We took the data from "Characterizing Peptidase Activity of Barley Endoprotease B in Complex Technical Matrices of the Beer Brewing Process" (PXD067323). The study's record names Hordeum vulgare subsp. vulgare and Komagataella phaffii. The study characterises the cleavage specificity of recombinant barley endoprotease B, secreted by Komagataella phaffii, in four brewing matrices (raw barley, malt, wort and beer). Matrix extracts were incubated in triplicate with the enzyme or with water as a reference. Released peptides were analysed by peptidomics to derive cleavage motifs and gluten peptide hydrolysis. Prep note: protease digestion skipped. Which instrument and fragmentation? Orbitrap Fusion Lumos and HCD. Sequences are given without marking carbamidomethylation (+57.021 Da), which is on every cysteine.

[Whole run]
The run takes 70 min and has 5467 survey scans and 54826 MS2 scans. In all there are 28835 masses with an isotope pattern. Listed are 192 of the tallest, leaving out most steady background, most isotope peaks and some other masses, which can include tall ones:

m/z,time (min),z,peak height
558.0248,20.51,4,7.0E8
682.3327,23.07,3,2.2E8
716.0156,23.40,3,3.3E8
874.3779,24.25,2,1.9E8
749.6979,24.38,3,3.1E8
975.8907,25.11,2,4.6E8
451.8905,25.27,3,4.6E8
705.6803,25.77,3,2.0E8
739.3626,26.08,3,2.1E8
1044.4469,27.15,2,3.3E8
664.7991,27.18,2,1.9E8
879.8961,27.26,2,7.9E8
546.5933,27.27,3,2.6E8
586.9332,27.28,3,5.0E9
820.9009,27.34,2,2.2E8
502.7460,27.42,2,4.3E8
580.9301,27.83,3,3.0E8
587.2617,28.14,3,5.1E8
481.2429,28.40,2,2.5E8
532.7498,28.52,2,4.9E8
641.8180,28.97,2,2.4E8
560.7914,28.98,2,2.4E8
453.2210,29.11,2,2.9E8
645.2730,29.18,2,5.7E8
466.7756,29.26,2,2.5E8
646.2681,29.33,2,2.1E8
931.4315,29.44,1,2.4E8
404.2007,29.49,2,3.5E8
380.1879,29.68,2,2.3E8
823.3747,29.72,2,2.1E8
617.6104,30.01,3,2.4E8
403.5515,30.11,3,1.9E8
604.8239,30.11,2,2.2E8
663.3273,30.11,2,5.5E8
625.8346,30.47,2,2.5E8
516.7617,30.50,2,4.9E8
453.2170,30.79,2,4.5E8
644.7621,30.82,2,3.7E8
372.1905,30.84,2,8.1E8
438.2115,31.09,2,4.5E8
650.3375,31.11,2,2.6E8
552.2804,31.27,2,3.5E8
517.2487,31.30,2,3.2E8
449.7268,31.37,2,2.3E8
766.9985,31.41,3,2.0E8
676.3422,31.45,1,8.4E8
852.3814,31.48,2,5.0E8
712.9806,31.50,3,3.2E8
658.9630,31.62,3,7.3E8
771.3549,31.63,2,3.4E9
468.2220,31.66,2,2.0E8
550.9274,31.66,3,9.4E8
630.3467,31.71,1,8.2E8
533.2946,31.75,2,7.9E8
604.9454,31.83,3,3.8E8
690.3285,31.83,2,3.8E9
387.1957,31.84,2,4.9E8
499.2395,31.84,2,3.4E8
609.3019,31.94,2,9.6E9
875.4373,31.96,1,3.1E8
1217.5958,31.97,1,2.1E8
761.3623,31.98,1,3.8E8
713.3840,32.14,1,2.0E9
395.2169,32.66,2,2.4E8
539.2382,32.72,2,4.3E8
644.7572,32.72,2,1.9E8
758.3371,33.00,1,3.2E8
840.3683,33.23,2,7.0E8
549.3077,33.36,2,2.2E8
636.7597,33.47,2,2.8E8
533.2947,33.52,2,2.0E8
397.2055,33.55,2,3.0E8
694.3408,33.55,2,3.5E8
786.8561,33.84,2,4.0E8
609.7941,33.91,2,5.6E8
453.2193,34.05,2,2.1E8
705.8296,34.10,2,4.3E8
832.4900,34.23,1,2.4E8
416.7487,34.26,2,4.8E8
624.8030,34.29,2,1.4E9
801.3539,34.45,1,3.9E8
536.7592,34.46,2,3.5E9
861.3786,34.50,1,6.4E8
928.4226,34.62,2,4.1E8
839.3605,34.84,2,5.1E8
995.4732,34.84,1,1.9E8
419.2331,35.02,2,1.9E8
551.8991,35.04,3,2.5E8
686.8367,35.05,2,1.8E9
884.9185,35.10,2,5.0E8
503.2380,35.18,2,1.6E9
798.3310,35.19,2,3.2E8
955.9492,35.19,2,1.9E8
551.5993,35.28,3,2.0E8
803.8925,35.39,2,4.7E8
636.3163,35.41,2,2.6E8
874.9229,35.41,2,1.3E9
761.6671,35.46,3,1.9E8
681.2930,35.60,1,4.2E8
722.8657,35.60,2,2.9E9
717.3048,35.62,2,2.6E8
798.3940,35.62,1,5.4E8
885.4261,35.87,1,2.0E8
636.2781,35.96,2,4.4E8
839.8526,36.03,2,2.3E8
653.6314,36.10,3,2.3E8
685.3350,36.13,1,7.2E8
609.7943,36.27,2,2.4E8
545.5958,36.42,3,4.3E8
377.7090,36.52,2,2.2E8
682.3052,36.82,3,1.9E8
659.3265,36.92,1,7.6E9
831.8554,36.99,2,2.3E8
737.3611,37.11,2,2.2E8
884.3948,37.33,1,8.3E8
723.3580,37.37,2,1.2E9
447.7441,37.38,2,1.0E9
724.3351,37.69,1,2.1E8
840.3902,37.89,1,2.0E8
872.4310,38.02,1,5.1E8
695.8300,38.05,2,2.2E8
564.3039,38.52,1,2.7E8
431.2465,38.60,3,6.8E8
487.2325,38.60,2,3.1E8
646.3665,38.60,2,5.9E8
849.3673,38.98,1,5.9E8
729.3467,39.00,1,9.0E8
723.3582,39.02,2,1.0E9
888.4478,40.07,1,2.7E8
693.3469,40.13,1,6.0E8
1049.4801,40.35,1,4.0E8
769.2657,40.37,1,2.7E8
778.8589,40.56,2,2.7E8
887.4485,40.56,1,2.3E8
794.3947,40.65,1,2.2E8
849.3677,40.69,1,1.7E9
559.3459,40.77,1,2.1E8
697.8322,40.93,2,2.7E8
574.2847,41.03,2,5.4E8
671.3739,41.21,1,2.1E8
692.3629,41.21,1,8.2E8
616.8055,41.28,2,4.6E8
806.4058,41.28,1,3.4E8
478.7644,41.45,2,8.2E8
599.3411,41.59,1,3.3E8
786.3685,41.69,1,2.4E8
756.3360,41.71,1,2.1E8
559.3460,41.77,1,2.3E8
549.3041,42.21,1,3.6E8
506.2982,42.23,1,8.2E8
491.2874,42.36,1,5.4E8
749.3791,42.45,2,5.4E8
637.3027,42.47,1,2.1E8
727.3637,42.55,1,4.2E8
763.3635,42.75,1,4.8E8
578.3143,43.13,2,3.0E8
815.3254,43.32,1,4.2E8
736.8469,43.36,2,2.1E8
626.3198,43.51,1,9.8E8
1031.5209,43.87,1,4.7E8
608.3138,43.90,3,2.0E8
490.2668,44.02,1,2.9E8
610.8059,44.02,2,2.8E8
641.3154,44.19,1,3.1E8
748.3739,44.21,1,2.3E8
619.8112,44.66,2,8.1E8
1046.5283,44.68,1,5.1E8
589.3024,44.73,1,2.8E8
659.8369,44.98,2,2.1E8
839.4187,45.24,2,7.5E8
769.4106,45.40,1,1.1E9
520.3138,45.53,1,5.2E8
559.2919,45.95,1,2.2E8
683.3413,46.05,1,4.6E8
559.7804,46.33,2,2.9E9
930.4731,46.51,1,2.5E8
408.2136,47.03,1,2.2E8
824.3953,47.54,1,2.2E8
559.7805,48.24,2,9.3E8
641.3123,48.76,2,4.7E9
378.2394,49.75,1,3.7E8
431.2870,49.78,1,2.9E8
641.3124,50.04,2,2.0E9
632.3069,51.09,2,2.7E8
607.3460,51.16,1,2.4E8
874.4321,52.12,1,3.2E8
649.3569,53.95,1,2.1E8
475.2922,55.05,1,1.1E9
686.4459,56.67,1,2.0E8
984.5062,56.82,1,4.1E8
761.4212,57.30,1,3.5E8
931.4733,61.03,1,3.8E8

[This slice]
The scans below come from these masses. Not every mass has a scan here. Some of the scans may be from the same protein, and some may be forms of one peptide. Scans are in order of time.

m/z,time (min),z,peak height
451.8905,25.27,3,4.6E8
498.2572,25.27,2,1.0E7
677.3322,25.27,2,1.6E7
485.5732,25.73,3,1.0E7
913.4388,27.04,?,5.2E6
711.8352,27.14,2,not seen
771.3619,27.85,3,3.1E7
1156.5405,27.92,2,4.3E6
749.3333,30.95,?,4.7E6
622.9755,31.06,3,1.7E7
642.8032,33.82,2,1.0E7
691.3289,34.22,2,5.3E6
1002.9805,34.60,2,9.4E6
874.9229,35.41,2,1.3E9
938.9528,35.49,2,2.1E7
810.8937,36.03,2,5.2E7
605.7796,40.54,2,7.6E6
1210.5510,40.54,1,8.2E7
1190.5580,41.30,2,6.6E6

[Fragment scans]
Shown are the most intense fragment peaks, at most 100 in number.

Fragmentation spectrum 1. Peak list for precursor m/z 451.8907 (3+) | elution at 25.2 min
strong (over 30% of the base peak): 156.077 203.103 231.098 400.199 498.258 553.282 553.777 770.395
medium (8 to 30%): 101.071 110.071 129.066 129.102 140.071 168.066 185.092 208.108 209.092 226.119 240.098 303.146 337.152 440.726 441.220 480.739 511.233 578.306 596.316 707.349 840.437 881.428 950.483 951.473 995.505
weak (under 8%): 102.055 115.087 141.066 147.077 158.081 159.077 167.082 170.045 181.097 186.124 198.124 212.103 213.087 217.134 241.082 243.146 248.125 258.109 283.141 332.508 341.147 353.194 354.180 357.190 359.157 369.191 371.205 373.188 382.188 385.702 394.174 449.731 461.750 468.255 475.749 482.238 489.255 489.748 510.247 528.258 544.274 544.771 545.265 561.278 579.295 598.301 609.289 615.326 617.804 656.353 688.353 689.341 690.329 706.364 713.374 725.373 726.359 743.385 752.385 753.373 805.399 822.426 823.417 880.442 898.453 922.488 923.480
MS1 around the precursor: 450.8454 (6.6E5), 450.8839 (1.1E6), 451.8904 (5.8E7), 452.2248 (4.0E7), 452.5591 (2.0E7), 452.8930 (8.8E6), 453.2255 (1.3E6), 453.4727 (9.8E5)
Identified fragments:
156.08	y1
303.15	y2
400.20	y3
528.26	y4
656.35	y5
713.37	y6
357.19	y6 2+
770.40	y7
385.70	y7 2+
898.45	y8
449.73	y8 2+
995.51	y9
498.26	y9 2+
332.51	y9 3+
231.10	b2
359.16	b3
382.19	y3-H2O
510.25	y4-H2O
511.23	y4-NH3
753.37	y7-NH3
881.43	y8-NH3
441.22	y8-NH3 2+
489.75	y9-NH3 2+
553.78	y10-NH3 2+
617.80	y11-H2O 2+
213.09	b2-H2O
341.15	b3-H2O
203.10	a2
186.12	int(GK)
198.12	int(QP-CO)
226.12	int(QP)
240.10	int(EQ-H2O)
243.15	int(GGK)
258.11	int(EQ)
283.14	int(PQG)
354.18	int(QPQ)
371.21	int(QGGK)
373.19	int(QPF)
468.26	int(PQGGK)
596.32	int(PQGGKQ)
101.07	imm Q
102.06	imm E
110.07	imm H
Putative peptide: TEQPQGGKQPFH
Match confidence: 99%

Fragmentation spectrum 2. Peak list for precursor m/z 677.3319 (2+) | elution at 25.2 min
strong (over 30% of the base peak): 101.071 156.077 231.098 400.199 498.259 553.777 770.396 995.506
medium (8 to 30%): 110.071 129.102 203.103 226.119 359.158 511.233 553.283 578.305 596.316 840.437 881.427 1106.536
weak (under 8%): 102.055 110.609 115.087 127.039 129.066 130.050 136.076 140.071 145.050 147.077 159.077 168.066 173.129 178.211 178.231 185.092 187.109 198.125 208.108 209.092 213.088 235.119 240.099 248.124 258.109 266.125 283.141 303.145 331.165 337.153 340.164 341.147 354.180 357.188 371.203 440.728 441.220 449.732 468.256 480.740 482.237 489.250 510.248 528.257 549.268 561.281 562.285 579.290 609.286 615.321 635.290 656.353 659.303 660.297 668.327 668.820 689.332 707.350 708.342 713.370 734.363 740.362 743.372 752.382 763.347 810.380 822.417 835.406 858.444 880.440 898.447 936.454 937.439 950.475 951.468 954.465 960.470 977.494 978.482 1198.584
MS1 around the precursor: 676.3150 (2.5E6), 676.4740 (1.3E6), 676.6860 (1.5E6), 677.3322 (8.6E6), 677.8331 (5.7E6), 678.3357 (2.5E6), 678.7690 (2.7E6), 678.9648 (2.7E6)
The same neutral mass as scan 1, at another charge and at about the same time. Shared peaks include scan 1's y5, y6, y6 2+, y7, y8, y8 2+, y9 and y9 2+.
Identified fragments:
156.08	y1
303.15	y2
400.20	y3
528.26	y4
656.35	y5
713.37	y6
357.19	y6 2+
770.40	y7
898.45	y8
449.73	y8 2+
995.51	y9
498.26	y9 2+
562.29	y10 2+
231.10	b2
359.16	b3
954.47	b9
1198.58	b11
510.25	y4-H2O
511.23	y4-NH3
881.43	y8-NH3
441.22	y8-NH3 2+
978.48	y9-NH3
1106.54	y10-NH3
553.78	y10-NH3 2+
213.09	b2-H2O
341.15	b3-H2O
936.45	b9-H2O
937.44	b9-NH3
203.10	a2
331.17	a3
668.33	parent-H2O 2+
668.82	parent-NH3 2+
198.13	int(QP-CO)
226.12	int(QP)
240.10	int(EQ-H2O)
258.11	int(EQ)
283.14	int(PQG)
340.16	int(PQGG)
354.18	int(QPQ)
371.20	int(QGGK)
468.26	int(PQGGK)
596.32	int(PQGGKQ)
101.07	imm Q
102.06	imm E
110.07	imm H
Putative peptide: TEQPQGGKQPFH
Match confidence: 99%

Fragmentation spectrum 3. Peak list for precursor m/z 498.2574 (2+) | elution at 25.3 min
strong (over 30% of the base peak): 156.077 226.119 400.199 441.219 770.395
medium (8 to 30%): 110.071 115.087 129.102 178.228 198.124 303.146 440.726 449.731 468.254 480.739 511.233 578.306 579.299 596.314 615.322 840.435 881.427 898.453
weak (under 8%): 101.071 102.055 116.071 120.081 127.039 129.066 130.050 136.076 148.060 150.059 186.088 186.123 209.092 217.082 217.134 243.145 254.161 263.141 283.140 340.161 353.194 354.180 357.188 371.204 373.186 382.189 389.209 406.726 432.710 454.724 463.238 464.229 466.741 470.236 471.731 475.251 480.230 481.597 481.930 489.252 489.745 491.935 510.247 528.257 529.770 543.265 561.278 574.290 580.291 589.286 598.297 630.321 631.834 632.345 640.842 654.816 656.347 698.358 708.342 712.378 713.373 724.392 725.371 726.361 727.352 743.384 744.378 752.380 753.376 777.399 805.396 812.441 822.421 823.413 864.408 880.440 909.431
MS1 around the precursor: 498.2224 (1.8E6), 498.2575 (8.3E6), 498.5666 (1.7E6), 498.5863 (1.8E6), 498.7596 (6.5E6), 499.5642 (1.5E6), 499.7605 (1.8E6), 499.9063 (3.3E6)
Relative to scan 2, the neutral mass is about 358.15 Da lighter. Recurring here: that scan's y3, y4, y5, y6, y6 2+, y7, y8 and y8 2+. Moved by the same mass: that scan's b9 to 596.31 (b6 here), b11 to 840.44 (b8 here).
Identified fragments:
156.08	y1
303.15	y2
400.20	y3
528.26	y4
656.35	y5
713.37	y6
357.19	y6 2+
770.40	y7
898.45	y8
449.73	y8 2+
226.12	b2
283.14	b3
340.16	b4
468.25	b5
596.31	b6
840.44	b8
382.19	y3-H2O
510.25	y4-H2O
511.23	y4-NH3
881.43	y8-NH3
441.22	y8-NH3 2+
209.09	b2-NH3
578.31	b6-H2O
822.42	b8-H2O
823.41	b8-NH3
198.12	a2
812.44	a8
489.25	parent-H2O 2+
489.75	parent-NH3 2+
186.09	int(QG)
186.12	int(GK)
243.15	int(GGK)
371.20	int(QGGK)
373.19	int(QPF)
101.07	imm Q
110.07	imm H
120.08	imm F
Putative peptide: PQGGKQPFH
Match confidence: 99%

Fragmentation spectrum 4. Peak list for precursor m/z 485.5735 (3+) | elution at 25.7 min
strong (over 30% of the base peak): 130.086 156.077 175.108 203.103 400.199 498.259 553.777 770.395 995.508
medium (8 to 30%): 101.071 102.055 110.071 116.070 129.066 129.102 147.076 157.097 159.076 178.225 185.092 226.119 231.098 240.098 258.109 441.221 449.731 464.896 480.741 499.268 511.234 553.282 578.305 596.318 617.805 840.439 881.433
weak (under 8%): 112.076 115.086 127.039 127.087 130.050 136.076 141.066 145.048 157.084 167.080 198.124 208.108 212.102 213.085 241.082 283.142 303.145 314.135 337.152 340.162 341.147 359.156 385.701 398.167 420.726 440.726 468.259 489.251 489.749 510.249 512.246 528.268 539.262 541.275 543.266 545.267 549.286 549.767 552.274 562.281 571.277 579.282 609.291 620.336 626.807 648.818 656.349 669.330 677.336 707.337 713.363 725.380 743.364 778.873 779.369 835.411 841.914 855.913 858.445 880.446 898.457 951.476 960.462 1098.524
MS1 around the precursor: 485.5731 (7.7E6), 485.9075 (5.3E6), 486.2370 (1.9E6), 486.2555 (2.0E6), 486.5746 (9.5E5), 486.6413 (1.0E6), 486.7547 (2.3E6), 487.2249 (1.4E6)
Relative to scan 1, this peptide measures about 101.05 Da heavier. Shared peaks include that scan's y3, y5, y7, y7 2+, y8, y8 2+, y9 and y9 2+.
Identified fragments:
156.08	y1
303.15	y2
400.20	y3
656.35	y5
770.40	y7
385.70	y7 2+
898.46	y8
449.73	y8 2+
995.51	y9
498.26	y9 2+
562.28	y10 2+
626.81	y11 2+
677.34	y12 2+
203.10	b2
510.25	y4-H2O
511.23	y4-NH3
881.43	y8-NH3
441.22	y8-NH3 2+
489.75	y9-NH3 2+
553.78	y10-NH3 2+
617.81	y11-H2O 2+
185.09	b2-H2O
314.14	b3-H2O
175.11	a2
198.12	int(QP-CO)
213.09	int(TE-H2O)
226.12	int(QP)
231.10	int(TE)
240.10	int(EQ-H2O)
258.11	int(EQ)
283.14	int(PQG)
340.16	int(PQGG)
341.15	int(TEQ-H2O)
359.16	int(TEQ)
468.26	int(PQGGK)
596.32	int(PQGGKQ)
101.07	imm Q
102.06	imm E
110.07	imm H
Putative peptide: TTEQPQGGKQPFH
Match confidence: 99%

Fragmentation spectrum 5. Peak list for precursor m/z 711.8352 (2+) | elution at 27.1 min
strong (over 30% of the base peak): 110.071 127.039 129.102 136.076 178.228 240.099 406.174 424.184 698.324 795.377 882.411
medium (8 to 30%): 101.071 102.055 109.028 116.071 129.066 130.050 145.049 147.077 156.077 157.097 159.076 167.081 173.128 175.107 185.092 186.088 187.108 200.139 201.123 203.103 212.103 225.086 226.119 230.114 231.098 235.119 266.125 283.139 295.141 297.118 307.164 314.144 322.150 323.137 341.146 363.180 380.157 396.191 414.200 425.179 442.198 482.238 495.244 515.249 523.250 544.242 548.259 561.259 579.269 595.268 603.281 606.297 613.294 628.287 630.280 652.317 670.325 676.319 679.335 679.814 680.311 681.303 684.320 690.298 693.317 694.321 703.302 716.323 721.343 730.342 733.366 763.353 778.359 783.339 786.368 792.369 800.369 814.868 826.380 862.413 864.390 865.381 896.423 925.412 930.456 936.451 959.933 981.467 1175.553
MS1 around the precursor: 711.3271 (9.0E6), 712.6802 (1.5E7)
Identified fragments:
561.26	y5
698.32	y6
795.38	y7
882.41	y8
981.47	y9
240.10	b2
341.15	b3
442.20	b4
628.29	b6
862.41	b8
1175.55	b11
652.32	b12 2+
102.06	y1-H2O
230.11	y2-H2O
231.10	y2-NH3
544.24	y5-NH3
680.31	y6-H2O
681.30	y6-NH3
778.36	y7-NH3
864.39	y8-H2O
865.38	y8-NH3
482.24	y9-H2O 2+
323.14	b3-H2O
424.18	b4-H2O
523.25	b5-H2O
515.25	b10-H2O 2+
579.27	b11-H2O 2+
212.10	a2
414.20	a4
157.10	int(SP-CO)
167.08	int(SP-H2O)
173.13	int(TV-CO)
175.11	int(TT-CO)
185.09	int(SP)
186.09	int(QG)
187.11	int(VS)
201.12	int(TV)
203.10	int(TT)
235.12	int(PH)
266.13	int(HQ)
314.14	int(QGQ)
322.15	int(SPH)
363.18	int(PHQ)
548.26	int(PHQGQ)
676.32	int(PHQGQQ)
101.07	imm Q
110.07	imm H
Putative peptide: (pyro)-QQTTVSPHQGQQT
Match confidence: 99%

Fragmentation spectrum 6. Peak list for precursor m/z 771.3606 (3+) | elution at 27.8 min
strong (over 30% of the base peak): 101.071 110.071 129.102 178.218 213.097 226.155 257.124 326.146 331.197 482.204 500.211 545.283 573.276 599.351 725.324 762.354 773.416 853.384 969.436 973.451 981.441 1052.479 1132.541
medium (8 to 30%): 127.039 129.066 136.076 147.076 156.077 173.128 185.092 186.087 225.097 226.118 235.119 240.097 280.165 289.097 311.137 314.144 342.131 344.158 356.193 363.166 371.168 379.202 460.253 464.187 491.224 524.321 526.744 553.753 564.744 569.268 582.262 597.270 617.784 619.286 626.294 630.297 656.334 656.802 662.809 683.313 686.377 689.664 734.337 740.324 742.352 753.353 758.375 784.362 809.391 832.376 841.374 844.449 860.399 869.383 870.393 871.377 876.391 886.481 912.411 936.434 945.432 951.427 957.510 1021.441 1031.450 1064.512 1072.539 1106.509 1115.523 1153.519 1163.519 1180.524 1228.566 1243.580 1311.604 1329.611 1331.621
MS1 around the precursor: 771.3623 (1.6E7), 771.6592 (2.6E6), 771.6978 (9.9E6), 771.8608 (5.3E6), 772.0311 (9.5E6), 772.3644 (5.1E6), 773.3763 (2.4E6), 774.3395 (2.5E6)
Identified fragments:
1132.54	y11
225.10	b2
326.15	b3
500.21	b5
597.27	b6
725.32	b7
363.17	b7 2+
853.38	b8
981.44	b9
491.22	b9 2+
1052.48	b10
526.74	b10 2+
1180.52	b11
619.29	b12 2+
1115.52	y11-NH3
1243.58	y12-NH3
482.20	b5-H2O
1163.52	b11-NH3
582.26	b11-NH3 2+
569.27	a6
257.12	int(AQG)
101.07	imm Q
110.07	imm H
Putative peptide: HSTSSPQQQAQGCQASSPKQGL
Match confidence: 90%

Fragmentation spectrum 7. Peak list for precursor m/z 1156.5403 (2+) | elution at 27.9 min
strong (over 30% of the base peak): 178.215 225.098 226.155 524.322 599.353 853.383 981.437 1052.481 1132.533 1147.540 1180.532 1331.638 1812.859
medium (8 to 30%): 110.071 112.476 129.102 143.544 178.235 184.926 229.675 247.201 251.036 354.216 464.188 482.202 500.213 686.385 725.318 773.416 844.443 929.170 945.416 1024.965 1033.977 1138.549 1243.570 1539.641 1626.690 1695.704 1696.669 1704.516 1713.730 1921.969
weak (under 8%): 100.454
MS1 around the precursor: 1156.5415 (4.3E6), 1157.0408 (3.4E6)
Same neutral mass as scan 6, at another charge and at about the same time. The peaks in common include that scan's b2, b5, b7, b8, b9, b10, b11 and y11.
Identified fragments:
1132.53	y11
1331.64	y13
1812.86	y17
225.10	b2
500.21	b5
725.32	b7
853.38	b8
981.44	b9
1052.48	b10
1180.53	b11
1243.57	y12-NH3
482.20	b5-H2O
1147.54	parent-H2O 2+
226.16	int(PK)
354.22	int(PKQ)
110.07	imm H
Putative peptide: HSTSSPQQQAQGCQASSPKQGL
Match confidence: 90%

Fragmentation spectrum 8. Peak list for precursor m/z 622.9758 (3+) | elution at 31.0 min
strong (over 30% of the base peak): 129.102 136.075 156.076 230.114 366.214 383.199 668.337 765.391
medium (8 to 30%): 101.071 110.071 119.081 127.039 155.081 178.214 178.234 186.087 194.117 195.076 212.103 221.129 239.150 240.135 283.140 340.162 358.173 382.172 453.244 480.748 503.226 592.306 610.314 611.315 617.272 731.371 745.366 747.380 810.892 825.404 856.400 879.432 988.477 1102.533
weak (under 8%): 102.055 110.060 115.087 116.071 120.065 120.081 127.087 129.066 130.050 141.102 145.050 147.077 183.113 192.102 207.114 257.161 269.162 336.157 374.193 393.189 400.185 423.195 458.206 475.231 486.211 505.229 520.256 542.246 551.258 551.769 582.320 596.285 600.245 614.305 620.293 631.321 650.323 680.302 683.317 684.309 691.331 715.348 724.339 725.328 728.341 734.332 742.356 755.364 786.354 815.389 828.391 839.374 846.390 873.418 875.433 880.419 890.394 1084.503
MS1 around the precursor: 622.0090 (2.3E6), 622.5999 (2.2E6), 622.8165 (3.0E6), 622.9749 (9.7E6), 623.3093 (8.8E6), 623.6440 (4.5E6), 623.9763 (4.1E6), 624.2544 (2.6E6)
Identified fragments:
156.08	y1
269.16	y2
366.21	y3
453.24	y4
611.32	y6
668.34	y7
765.39	y8
383.20	y8 2+
879.43	y9
691.33	y14 2+
230.11	b2
358.17	b3
988.48	b9
1102.53	b10
551.77	b10 2+
650.32	y7-H2O
747.38	y8-H2O
374.19	y8-H2O 2+
810.89	y16-NH3 2+
212.10	b2-H2O
340.16	b3-H2O
620.29	b12-NH3 2+
742.36	b15-H2O 2+
127.09	int(PG-CO)
155.08	int(PG)
186.09	int(GQ)
257.16	int(QK)
283.14	int(PGQ)
400.19	int(PGGTS)
503.23	int(PGQGY)
617.27	int(PGQGYN)
101.07	imm Q
110.07	imm H
136.08	imm Y
Putative peptide: TQQKPGQGYNPGGTSPLH
Match confidence: 99%

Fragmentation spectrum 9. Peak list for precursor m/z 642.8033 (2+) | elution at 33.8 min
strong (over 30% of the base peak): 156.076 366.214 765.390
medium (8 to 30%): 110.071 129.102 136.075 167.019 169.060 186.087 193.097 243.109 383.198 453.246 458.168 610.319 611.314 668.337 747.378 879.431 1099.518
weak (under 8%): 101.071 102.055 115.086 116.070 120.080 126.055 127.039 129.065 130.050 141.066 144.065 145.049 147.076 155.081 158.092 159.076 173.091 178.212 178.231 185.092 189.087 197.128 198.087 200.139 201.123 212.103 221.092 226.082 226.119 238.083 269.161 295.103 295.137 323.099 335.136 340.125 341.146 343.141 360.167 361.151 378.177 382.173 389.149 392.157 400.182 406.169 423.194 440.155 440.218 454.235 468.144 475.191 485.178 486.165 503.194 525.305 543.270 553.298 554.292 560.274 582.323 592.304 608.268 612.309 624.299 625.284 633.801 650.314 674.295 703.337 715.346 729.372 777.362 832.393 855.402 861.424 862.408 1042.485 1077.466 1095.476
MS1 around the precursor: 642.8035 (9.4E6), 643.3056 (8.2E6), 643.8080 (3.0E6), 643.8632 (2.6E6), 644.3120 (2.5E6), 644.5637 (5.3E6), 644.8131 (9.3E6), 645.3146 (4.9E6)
Against scan 8, this peptide measures about 582.31 Da lighter. The peaks in common include scan 8's y2, y3, y4, y6, y7, y8, y8 2+ and y9. Moved by the same mass: scan 8's b9 to 406.17 (b4 here).
Identified fragments:
156.08	y1
269.16	y2
366.21	y3
453.25	y4
554.29	y5
611.31	y6
668.34	y7
765.39	y8
383.20	y8 2+
879.43	y9
440.22	y9 2+
1042.49	y10
1099.52	y11
186.09	b2
243.11	b3
406.17	b4
674.30	b7
747.38	y8-H2O
861.42	y9-H2O
862.41	y9-NH3
169.06	b2-NH3
226.08	b3-NH3
389.15	b4-NH3
503.19	b5-NH3
158.09	a2
378.18	a4
633.80	parent-H2O 2+
141.07	int(GT-H2O)
155.08	int(PG)
159.08	int(GT)
185.09	int(SP)
189.09	int(TS)
193.10	int(GY-CO)
212.10	int(NP)
221.09	int(GY)
335.14	int(GYN)
400.18	int(PGGTS)
101.07	imm Q
110.07	imm H
136.08	imm Y
Putative peptide: GQGYNPGGTSPLH
Match confidence: 99%

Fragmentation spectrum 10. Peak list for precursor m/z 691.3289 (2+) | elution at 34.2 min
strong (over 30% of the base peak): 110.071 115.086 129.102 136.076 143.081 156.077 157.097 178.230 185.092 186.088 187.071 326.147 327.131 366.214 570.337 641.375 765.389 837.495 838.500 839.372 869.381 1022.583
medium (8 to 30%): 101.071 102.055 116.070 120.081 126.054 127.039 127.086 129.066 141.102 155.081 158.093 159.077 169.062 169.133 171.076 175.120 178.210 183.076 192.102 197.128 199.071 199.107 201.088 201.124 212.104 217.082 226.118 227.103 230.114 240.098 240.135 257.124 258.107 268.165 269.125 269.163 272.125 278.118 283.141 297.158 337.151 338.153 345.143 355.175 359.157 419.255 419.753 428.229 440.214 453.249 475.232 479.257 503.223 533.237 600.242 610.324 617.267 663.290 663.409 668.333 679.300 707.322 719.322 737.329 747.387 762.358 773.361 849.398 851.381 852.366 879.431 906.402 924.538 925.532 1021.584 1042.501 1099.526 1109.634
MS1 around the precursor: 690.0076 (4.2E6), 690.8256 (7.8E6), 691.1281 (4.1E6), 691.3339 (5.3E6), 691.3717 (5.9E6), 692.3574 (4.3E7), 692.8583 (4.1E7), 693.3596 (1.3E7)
Against scan 9, this peptide measures about 97.05 Da heavier. Recurring here: scan 9's y3, y4, y7, y8, y9, y9 2+, y10 and y11. Moved by the same mass: scan 9's b2 to 283.14 (b3 here), b4 to 503.22 (b5 here).
Identified fragments:
156.08	y1
269.16	y2
366.21	y3
453.25	y4
668.33	y7
765.39	y8
879.43	y9
440.21	y9 2+
1042.50	y10
1099.53	y11
155.08	b2
283.14	b3
503.22	b5
617.27	b6
747.39	y8-H2O
600.24	b6-NH3
127.09	a2
475.23	a5
212.10	int(PGG)
269.13	int(NPG)
326.15	int(NPGG)
101.07	imm Q
110.07	imm H
136.08	imm Y
Putative peptide: PGQGYNPGGTSPLH
Match confidence: 99%

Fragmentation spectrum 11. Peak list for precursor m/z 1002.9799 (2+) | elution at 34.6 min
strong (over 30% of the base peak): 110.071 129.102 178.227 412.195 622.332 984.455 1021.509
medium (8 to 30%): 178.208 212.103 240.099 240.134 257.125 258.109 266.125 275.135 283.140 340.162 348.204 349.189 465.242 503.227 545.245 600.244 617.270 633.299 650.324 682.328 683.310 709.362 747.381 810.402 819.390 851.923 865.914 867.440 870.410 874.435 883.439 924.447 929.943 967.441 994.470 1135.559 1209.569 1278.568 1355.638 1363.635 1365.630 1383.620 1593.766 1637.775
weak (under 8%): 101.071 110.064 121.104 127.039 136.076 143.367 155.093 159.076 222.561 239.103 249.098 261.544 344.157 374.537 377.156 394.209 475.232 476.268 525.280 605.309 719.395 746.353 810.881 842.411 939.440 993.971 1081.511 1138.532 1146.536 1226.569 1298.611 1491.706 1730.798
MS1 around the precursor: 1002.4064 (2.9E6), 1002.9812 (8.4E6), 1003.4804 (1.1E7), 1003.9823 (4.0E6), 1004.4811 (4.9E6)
Identified fragments:
275.14	y2
412.20	y3
525.28	y4
622.33	y5
709.36	y6
810.40	y7
867.44	y8
924.45	y9
1021.51	y10
1135.56	y11
1298.61	y12
1355.64	y13
1637.78	y16
819.39	y16 2+
883.44	y17 2+
240.10	b2
465.24	b4
650.32	b6
870.41	b8
984.46	b9
1081.51	b10
1138.53	b11
1383.62	b14
1593.77	b16
1730.80	b17
865.91	b17 2+
929.94	b18 2+
257.13	y2-H2O
258.11	y2-NH3
605.31	y5-NH3
810.88	y16-NH3 2+
874.44	y17-H2O 2+
633.30	b6-NH3
967.44	b9-NH3
1278.57	b13-H2O
1365.63	b14-H2O
683.31	b14-H2O 2+
212.10	a2
842.41	a8
993.97	parent-H2O 2+
994.47	parent-NH3 2+
159.08	int(GT)
266.13	int(HQ)
283.14	int(PGQ)
340.16	int(PGQG)
348.20	int(PLH)
503.23	int(PGQGY)
617.27	int(PGQGYN)
101.07	imm Q
110.07	imm H
136.08	imm Y
Putative peptide: (pyro)-QQKPGQGYNPGGTSPLHQQ
Match confidence: 99%

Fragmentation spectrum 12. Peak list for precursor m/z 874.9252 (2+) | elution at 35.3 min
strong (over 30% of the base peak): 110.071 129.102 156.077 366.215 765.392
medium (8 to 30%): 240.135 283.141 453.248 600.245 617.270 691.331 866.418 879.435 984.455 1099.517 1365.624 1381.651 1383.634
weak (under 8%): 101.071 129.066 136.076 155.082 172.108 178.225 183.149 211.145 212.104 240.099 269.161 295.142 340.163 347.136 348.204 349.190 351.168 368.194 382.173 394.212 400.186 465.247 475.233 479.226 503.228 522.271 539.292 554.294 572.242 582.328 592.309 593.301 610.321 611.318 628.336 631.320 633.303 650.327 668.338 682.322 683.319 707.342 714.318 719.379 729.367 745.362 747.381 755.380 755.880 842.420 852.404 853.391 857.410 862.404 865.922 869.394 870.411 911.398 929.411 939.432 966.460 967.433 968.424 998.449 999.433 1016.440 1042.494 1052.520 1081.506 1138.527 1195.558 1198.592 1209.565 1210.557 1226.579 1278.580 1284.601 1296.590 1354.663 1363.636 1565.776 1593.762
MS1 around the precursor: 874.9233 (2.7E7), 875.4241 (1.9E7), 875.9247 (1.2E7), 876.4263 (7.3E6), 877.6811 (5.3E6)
Relative to scan 11, the neutral mass is about 256.11 Da lighter. Recurring here: scan 11's b4, b6, b8, b9, b10, b11, b14 and b16. Moved by the same mass: that scan's y5 to 366.22 (y3 here), y6 to 453.25 (y4 here), y7 to 554.29 (y5 here), y8 to 611.32 (y6 here), y9 to 668.34 (y7 here).
Identified fragments:
156.08	y1
269.16	y2
366.22	y3
453.25	y4
554.29	y5
611.32	y6
668.34	y7
765.39	y8
879.44	y9
1042.49	y10
1099.52	y11
1284.60	y13
1381.65	y14
691.33	y14 2+
755.38	y15 2+
240.10	b2
368.19	b3
465.25	b4
522.27	b5
650.33	b6
707.34	b7
870.41	b8
984.46	b9
1081.51	b10
1138.53	b11
1195.56	b12
1296.59	b13
1383.63	b14
1593.76	b16
348.20	y3-H2O
593.30	y6-H2O
747.38	y8-H2O
862.40	y9-NH3
1209.57	y12-H2O
1210.56	y12-NH3
1363.64	y14-H2O
682.32	y14-H2O 2+
351.17	b3-NH3
633.30	b6-NH3
852.40	b8-H2O
853.39	b8-NH3
967.43	b9-NH3
1278.58	b13-H2O
1365.62	b14-H2O
683.32	b14-H2O 2+
212.10	a2
842.42	a8
1565.78	a16
865.92	parent-H2O 2+
866.42	parent-NH3 2+
155.08	int(PG)
183.15	int(PL-CO)
211.15	int(PL)
283.14	int(PGQ)
340.16	int(PGQG)
400.19	int(PGGTS)
503.23	int(PGQGY)
617.27	int(PGQGYN)
101.07	imm Q
110.07	imm H
136.08	imm Y
755.88	y15 2+ 13C
Putative peptide: (pyro)-QQKPGQGYNPGGTSPLH
Match confidence: 99%

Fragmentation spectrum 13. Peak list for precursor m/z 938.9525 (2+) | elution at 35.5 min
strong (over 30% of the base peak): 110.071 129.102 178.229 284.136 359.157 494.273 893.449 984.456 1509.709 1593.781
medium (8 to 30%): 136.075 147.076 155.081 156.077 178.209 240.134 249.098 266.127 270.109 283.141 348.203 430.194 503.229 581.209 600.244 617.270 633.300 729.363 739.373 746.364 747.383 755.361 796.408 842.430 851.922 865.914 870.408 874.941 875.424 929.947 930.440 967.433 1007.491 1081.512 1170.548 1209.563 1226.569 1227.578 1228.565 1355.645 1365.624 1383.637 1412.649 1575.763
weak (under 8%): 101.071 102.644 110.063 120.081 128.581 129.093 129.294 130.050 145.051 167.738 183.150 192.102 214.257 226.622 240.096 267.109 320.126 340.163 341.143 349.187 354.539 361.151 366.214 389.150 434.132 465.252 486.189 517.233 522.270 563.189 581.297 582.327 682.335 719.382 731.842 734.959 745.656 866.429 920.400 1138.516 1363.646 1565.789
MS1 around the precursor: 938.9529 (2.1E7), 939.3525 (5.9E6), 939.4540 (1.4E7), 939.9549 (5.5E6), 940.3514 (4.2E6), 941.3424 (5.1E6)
Against scan 12, this peptide measures about 128.05 Da heavier. Recurring here: that scan's b4, b5, b8, b9, b10, b11, b14 and b16. Moved by the same mass: that scan's y1 to 284.14 (y2 here), y3 to 494.27 (y4 here), y4 to 581.30 (y5 here), y6 to 739.37 (y7 here), y7 to 796.41 (y8 here).
Identified fragments:
147.08	y1
284.14	y2
494.27	y4
581.30	y5
739.37	y7
796.41	y8
893.45	y9
1007.49	y10
1170.55	y11
1227.58	y12
1355.65	y13
1412.65	y14
1509.71	y15
755.36	y15 2+
240.10	b2
465.25	b4
522.27	b5
870.41	b8
984.46	b9
1081.51	b10
1138.52	b11
1383.64	b14
1593.78	b16
865.91	b17 2+
130.05	y1-NH3
266.13	y2-H2O
267.11	y2-NH3
875.42	y9-H2O
1209.56	y12-H2O
746.36	y15-H2O 2+
633.30	b6-NH3
967.43	b9-NH3
1365.62	b14-H2O
731.84	b15-H2O 2+
1575.76	b16-H2O
929.95	parent-H2O 2+
930.44	parent-NH3 2+
155.08	int(PG)
283.14	int(PGQ)
340.16	int(PGQG)
348.20	int(PLH)
503.23	int(PGQGY)
617.27	int(PGQGYN)
101.07	imm Q
110.07	imm H
136.08	imm Y
Putative peptide: (pyro)-QQKPGQGYNPGGTSPLHQ
Match confidence: 99%

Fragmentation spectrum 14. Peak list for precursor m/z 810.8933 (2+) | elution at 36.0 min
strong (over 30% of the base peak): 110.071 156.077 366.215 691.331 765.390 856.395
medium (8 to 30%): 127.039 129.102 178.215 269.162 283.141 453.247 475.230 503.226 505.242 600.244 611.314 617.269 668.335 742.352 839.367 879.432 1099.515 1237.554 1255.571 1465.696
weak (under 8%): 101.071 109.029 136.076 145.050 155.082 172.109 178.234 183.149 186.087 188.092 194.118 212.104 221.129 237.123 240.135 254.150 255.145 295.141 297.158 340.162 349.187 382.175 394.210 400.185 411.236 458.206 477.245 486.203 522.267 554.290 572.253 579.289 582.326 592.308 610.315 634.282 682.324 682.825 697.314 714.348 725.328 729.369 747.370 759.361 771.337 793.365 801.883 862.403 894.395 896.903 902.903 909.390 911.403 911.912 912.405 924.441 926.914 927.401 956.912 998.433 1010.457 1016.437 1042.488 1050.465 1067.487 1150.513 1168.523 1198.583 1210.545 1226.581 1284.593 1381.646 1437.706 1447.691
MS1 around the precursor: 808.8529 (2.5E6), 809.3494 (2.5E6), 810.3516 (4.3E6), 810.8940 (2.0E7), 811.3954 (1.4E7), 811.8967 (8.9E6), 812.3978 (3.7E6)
Against scan 12, the neutral mass is about 128.06 Da lighter. Recurring here: scan 12's y7, y8, y9, y10, y11, y13, y14 and y14 2+. Shifted by that mass: that scan's b3 to 240.14 (b2 here), b5 to 394.21 (b4 here), b6 to 522.27 (b5 here), b7 to 579.29 (b6 here), b8 to 742.35 (b7 here).
Identified fragments:
156.08	y1
269.16	y2
366.22	y3
453.25	y4
554.29	y5
611.31	y6
668.34	y7
765.39	y8
879.43	y9
1042.49	y10
1099.52	y11
1284.59	y13
1381.65	y14
691.33	y14 2+
240.14	b2
394.21	b4
522.27	b5
579.29	b6
742.35	b7
856.40	b8
1010.46	b10
1067.49	b11
1168.52	b12
1255.57	b13
1465.70	b15
747.37	y8-H2O
862.40	y9-NH3
1210.55	y12-NH3
634.28	y13-NH3 2+
682.32	y14-H2O 2+
682.83	y14-NH3 2+
505.24	b5-NH3
725.33	b7-NH3
839.37	b8-NH3
1050.47	b11-NH3
1150.51	b12-H2O
1237.55	b13-H2O
1447.69	b15-H2O
1437.71	a15
801.88	parent-H2O 2+
155.08	int(PG)
186.09	int(GQ)
212.10	int(NP)
283.14	int(PGQ)
340.16	int(PGQG)
400.19	int(PGGTS)
411.24	int(KPGQ)
503.23	int(PGQGY)
617.27	int(PGQGYN)
101.07	imm Q
110.07	imm H
136.08	imm Y
Putative peptide: (pyro)-QKPGQGYNPGGTSPLH
Match confidence: 99%

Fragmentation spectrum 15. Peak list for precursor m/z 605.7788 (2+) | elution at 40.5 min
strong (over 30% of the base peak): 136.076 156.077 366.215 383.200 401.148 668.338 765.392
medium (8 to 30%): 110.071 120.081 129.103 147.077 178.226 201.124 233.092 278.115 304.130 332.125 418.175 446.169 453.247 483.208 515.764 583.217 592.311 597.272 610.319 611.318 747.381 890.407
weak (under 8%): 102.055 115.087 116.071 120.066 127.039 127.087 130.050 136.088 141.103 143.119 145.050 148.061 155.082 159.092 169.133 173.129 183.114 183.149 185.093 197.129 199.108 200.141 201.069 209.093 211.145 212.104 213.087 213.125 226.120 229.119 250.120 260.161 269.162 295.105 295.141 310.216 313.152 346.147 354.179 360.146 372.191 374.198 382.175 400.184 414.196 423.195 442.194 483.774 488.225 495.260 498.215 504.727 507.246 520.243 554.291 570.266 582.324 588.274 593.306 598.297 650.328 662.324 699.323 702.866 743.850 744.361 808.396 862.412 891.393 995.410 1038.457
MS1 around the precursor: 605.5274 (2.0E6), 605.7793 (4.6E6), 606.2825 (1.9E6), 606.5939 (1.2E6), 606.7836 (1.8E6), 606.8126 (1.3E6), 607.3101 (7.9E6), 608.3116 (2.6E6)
Compared with scan 14, this peptide measures about 410.23 Da lighter. Recurring here: that scan's y1, y2, y3, y4, y5, y6, y7 and y8. Shifted by that mass: that scan's b7 to 332.13 (b3 here), b8 to 446.17 (b4 here).
Identified fragments:
156.08	y1
269.16	y2
366.22	y3
453.25	y4
554.29	y5
611.32	y6
668.34	y7
765.39	y8
383.20	y8 2+
332.13	b3
446.17	b4
593.31	y6-H2O
650.33	y7-H2O
747.38	y8-H2O
374.20	y8-H2O 2+
862.41	y9-NH3
583.22	b6-NH3
1038.46	b11-NH3
304.13	a3
418.18	a4
597.27	parent-NH3 2+
127.09	int(PG-CO)
155.08	int(PG)
183.15	int(PL-CO)
185.09	int(SP)
211.15	int(PL)
212.10	int(NP)
250.12	int(YN-CO)
278.12	int(YN)
313.15	int(PGGT)
400.18	int(PGGTS)
110.07	imm H
136.08	imm Y
Putative peptide: (pyro)-QGYNPGGTSPLH
Match confidence: 99%

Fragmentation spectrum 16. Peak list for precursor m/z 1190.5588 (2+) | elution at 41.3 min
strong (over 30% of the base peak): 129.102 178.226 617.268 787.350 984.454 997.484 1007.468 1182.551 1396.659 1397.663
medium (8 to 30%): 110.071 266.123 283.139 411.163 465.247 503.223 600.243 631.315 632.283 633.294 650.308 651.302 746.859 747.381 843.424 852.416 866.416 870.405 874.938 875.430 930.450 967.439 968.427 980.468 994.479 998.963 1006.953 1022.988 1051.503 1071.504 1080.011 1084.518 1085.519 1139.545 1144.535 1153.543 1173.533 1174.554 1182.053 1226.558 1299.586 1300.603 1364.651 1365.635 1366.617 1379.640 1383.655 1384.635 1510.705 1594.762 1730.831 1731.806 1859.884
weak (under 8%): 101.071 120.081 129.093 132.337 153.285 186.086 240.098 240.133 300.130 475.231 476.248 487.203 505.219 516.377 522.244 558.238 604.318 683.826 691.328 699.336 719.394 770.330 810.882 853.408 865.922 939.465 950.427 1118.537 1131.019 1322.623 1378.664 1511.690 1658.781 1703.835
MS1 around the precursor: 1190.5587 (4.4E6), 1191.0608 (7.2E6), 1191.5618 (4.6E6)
Against scan 11, this peptide measures about 375.16 Da heavier. Recurring here: that scan's b2, b4, b8, b9, b17 and b17 2+. Shifted by that mass: scan 11's y3 to 787.35 (y8 here), y5 to 997.48 (y10 here), y6 to 1084.52 (y11 here), y10 to 1396.66 (y15 here), y11 to 1510.71 (y16 here).
Identified fragments:
787.35	y8
997.48	y10
1084.52	y11
650.31	y14 2+
1396.66	y15
1510.71	y16
1006.95	y21 2+
240.10	b2
465.25	b4
870.41	b8
984.45	b9
1730.83	b17
865.92	b17 2+
770.33	y8-NH3
980.47	y10-NH3
1378.66	y15-H2O
1379.64	y15-NH3
746.86	y16-H2O 2+
633.29	b6-NH3
967.44	b9-NH3
1365.64	b14-H2O
1366.62	b14-NH3
1144.54	b23-NH3 2+
1182.05	parent-NH3 2+
283.14	int(PGQ)
300.13	int(QGGG)
503.22	int(PGQGY)
604.32	int(PLHQQ)
617.27	int(PGQGYN)
101.07	imm Q
110.07	imm H
120.08	imm F
1085.52	y11 13C
1182.55	parent-NH3 2+ 13C
Putative peptide: (pyro)-QQKPGQGYNPGGTSPLHQQGGGFG
Match confidence: 90%

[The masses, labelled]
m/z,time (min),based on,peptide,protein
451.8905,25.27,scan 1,TEQPQGGKQPFH,Predicted protein (F2EA67)
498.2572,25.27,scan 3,PQGGKQPFH,Predicted protein (F2EA67)
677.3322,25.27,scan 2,TEQPQGGKQPFH,Predicted protein (F2EA67)
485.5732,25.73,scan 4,TTEQPQGGKQPFH,Predicted protein (F2EA67)
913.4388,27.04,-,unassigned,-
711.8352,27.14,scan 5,(pyro)-QQTTVSPHQGQQT,Predicted protein (F2EA67)
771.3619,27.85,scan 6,HSTSSPQQQAQGCQASSPKQGL,Predicted protein (F2EA67)
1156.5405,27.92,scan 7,HSTSSPQQQAQGCQASSPKQGL,Predicted protein (F2EA67)
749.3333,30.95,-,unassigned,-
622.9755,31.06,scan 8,TQQKPGQGYNPGGTSPLH,Predicted protein (F2EA67)
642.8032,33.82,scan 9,GQGYNPGGTSPLH,Predicted protein (F2EA67)
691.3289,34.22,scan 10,PGQGYNPGGTSPLH,Predicted protein (F2EA67)
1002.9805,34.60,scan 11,(pyro)-QQKPGQGYNPGGTSPLHQQ,Predicted protein (F2EA67)
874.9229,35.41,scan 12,(pyro)-QQKPGQGYNPGGTSPLH,Predicted protein (F2EA67)
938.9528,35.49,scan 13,(pyro)-QQKPGQGYNPGGTSPLHQ,Predicted protein (F2EA67)
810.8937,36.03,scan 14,(pyro)-QKPGQGYNPGGTSPLH,Predicted protein (F2EA67)
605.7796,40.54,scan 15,(pyro)-QGYNPGGTSPLH,Predicted protein (F2EA67)
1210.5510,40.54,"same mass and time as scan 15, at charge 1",(pyro)-QGYNPGGTSPLH,Predicted protein (F2EA67)
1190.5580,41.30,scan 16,(pyro)-QQKPGQGYNPGGTSPLHQQGGGFG,Predicted protein (F2EA67)

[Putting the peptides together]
- Scans 1, 2, 3, 4, 5, 6, 7, 8, 9, 10, 11, 12, 13, 14, 15 and 16: 14 peptides of Predicted protein (F2EA67, Hordeum vulgare). These scans cover residues 461-482, 493-517, 521-533 and 535-547 of its 747 residues.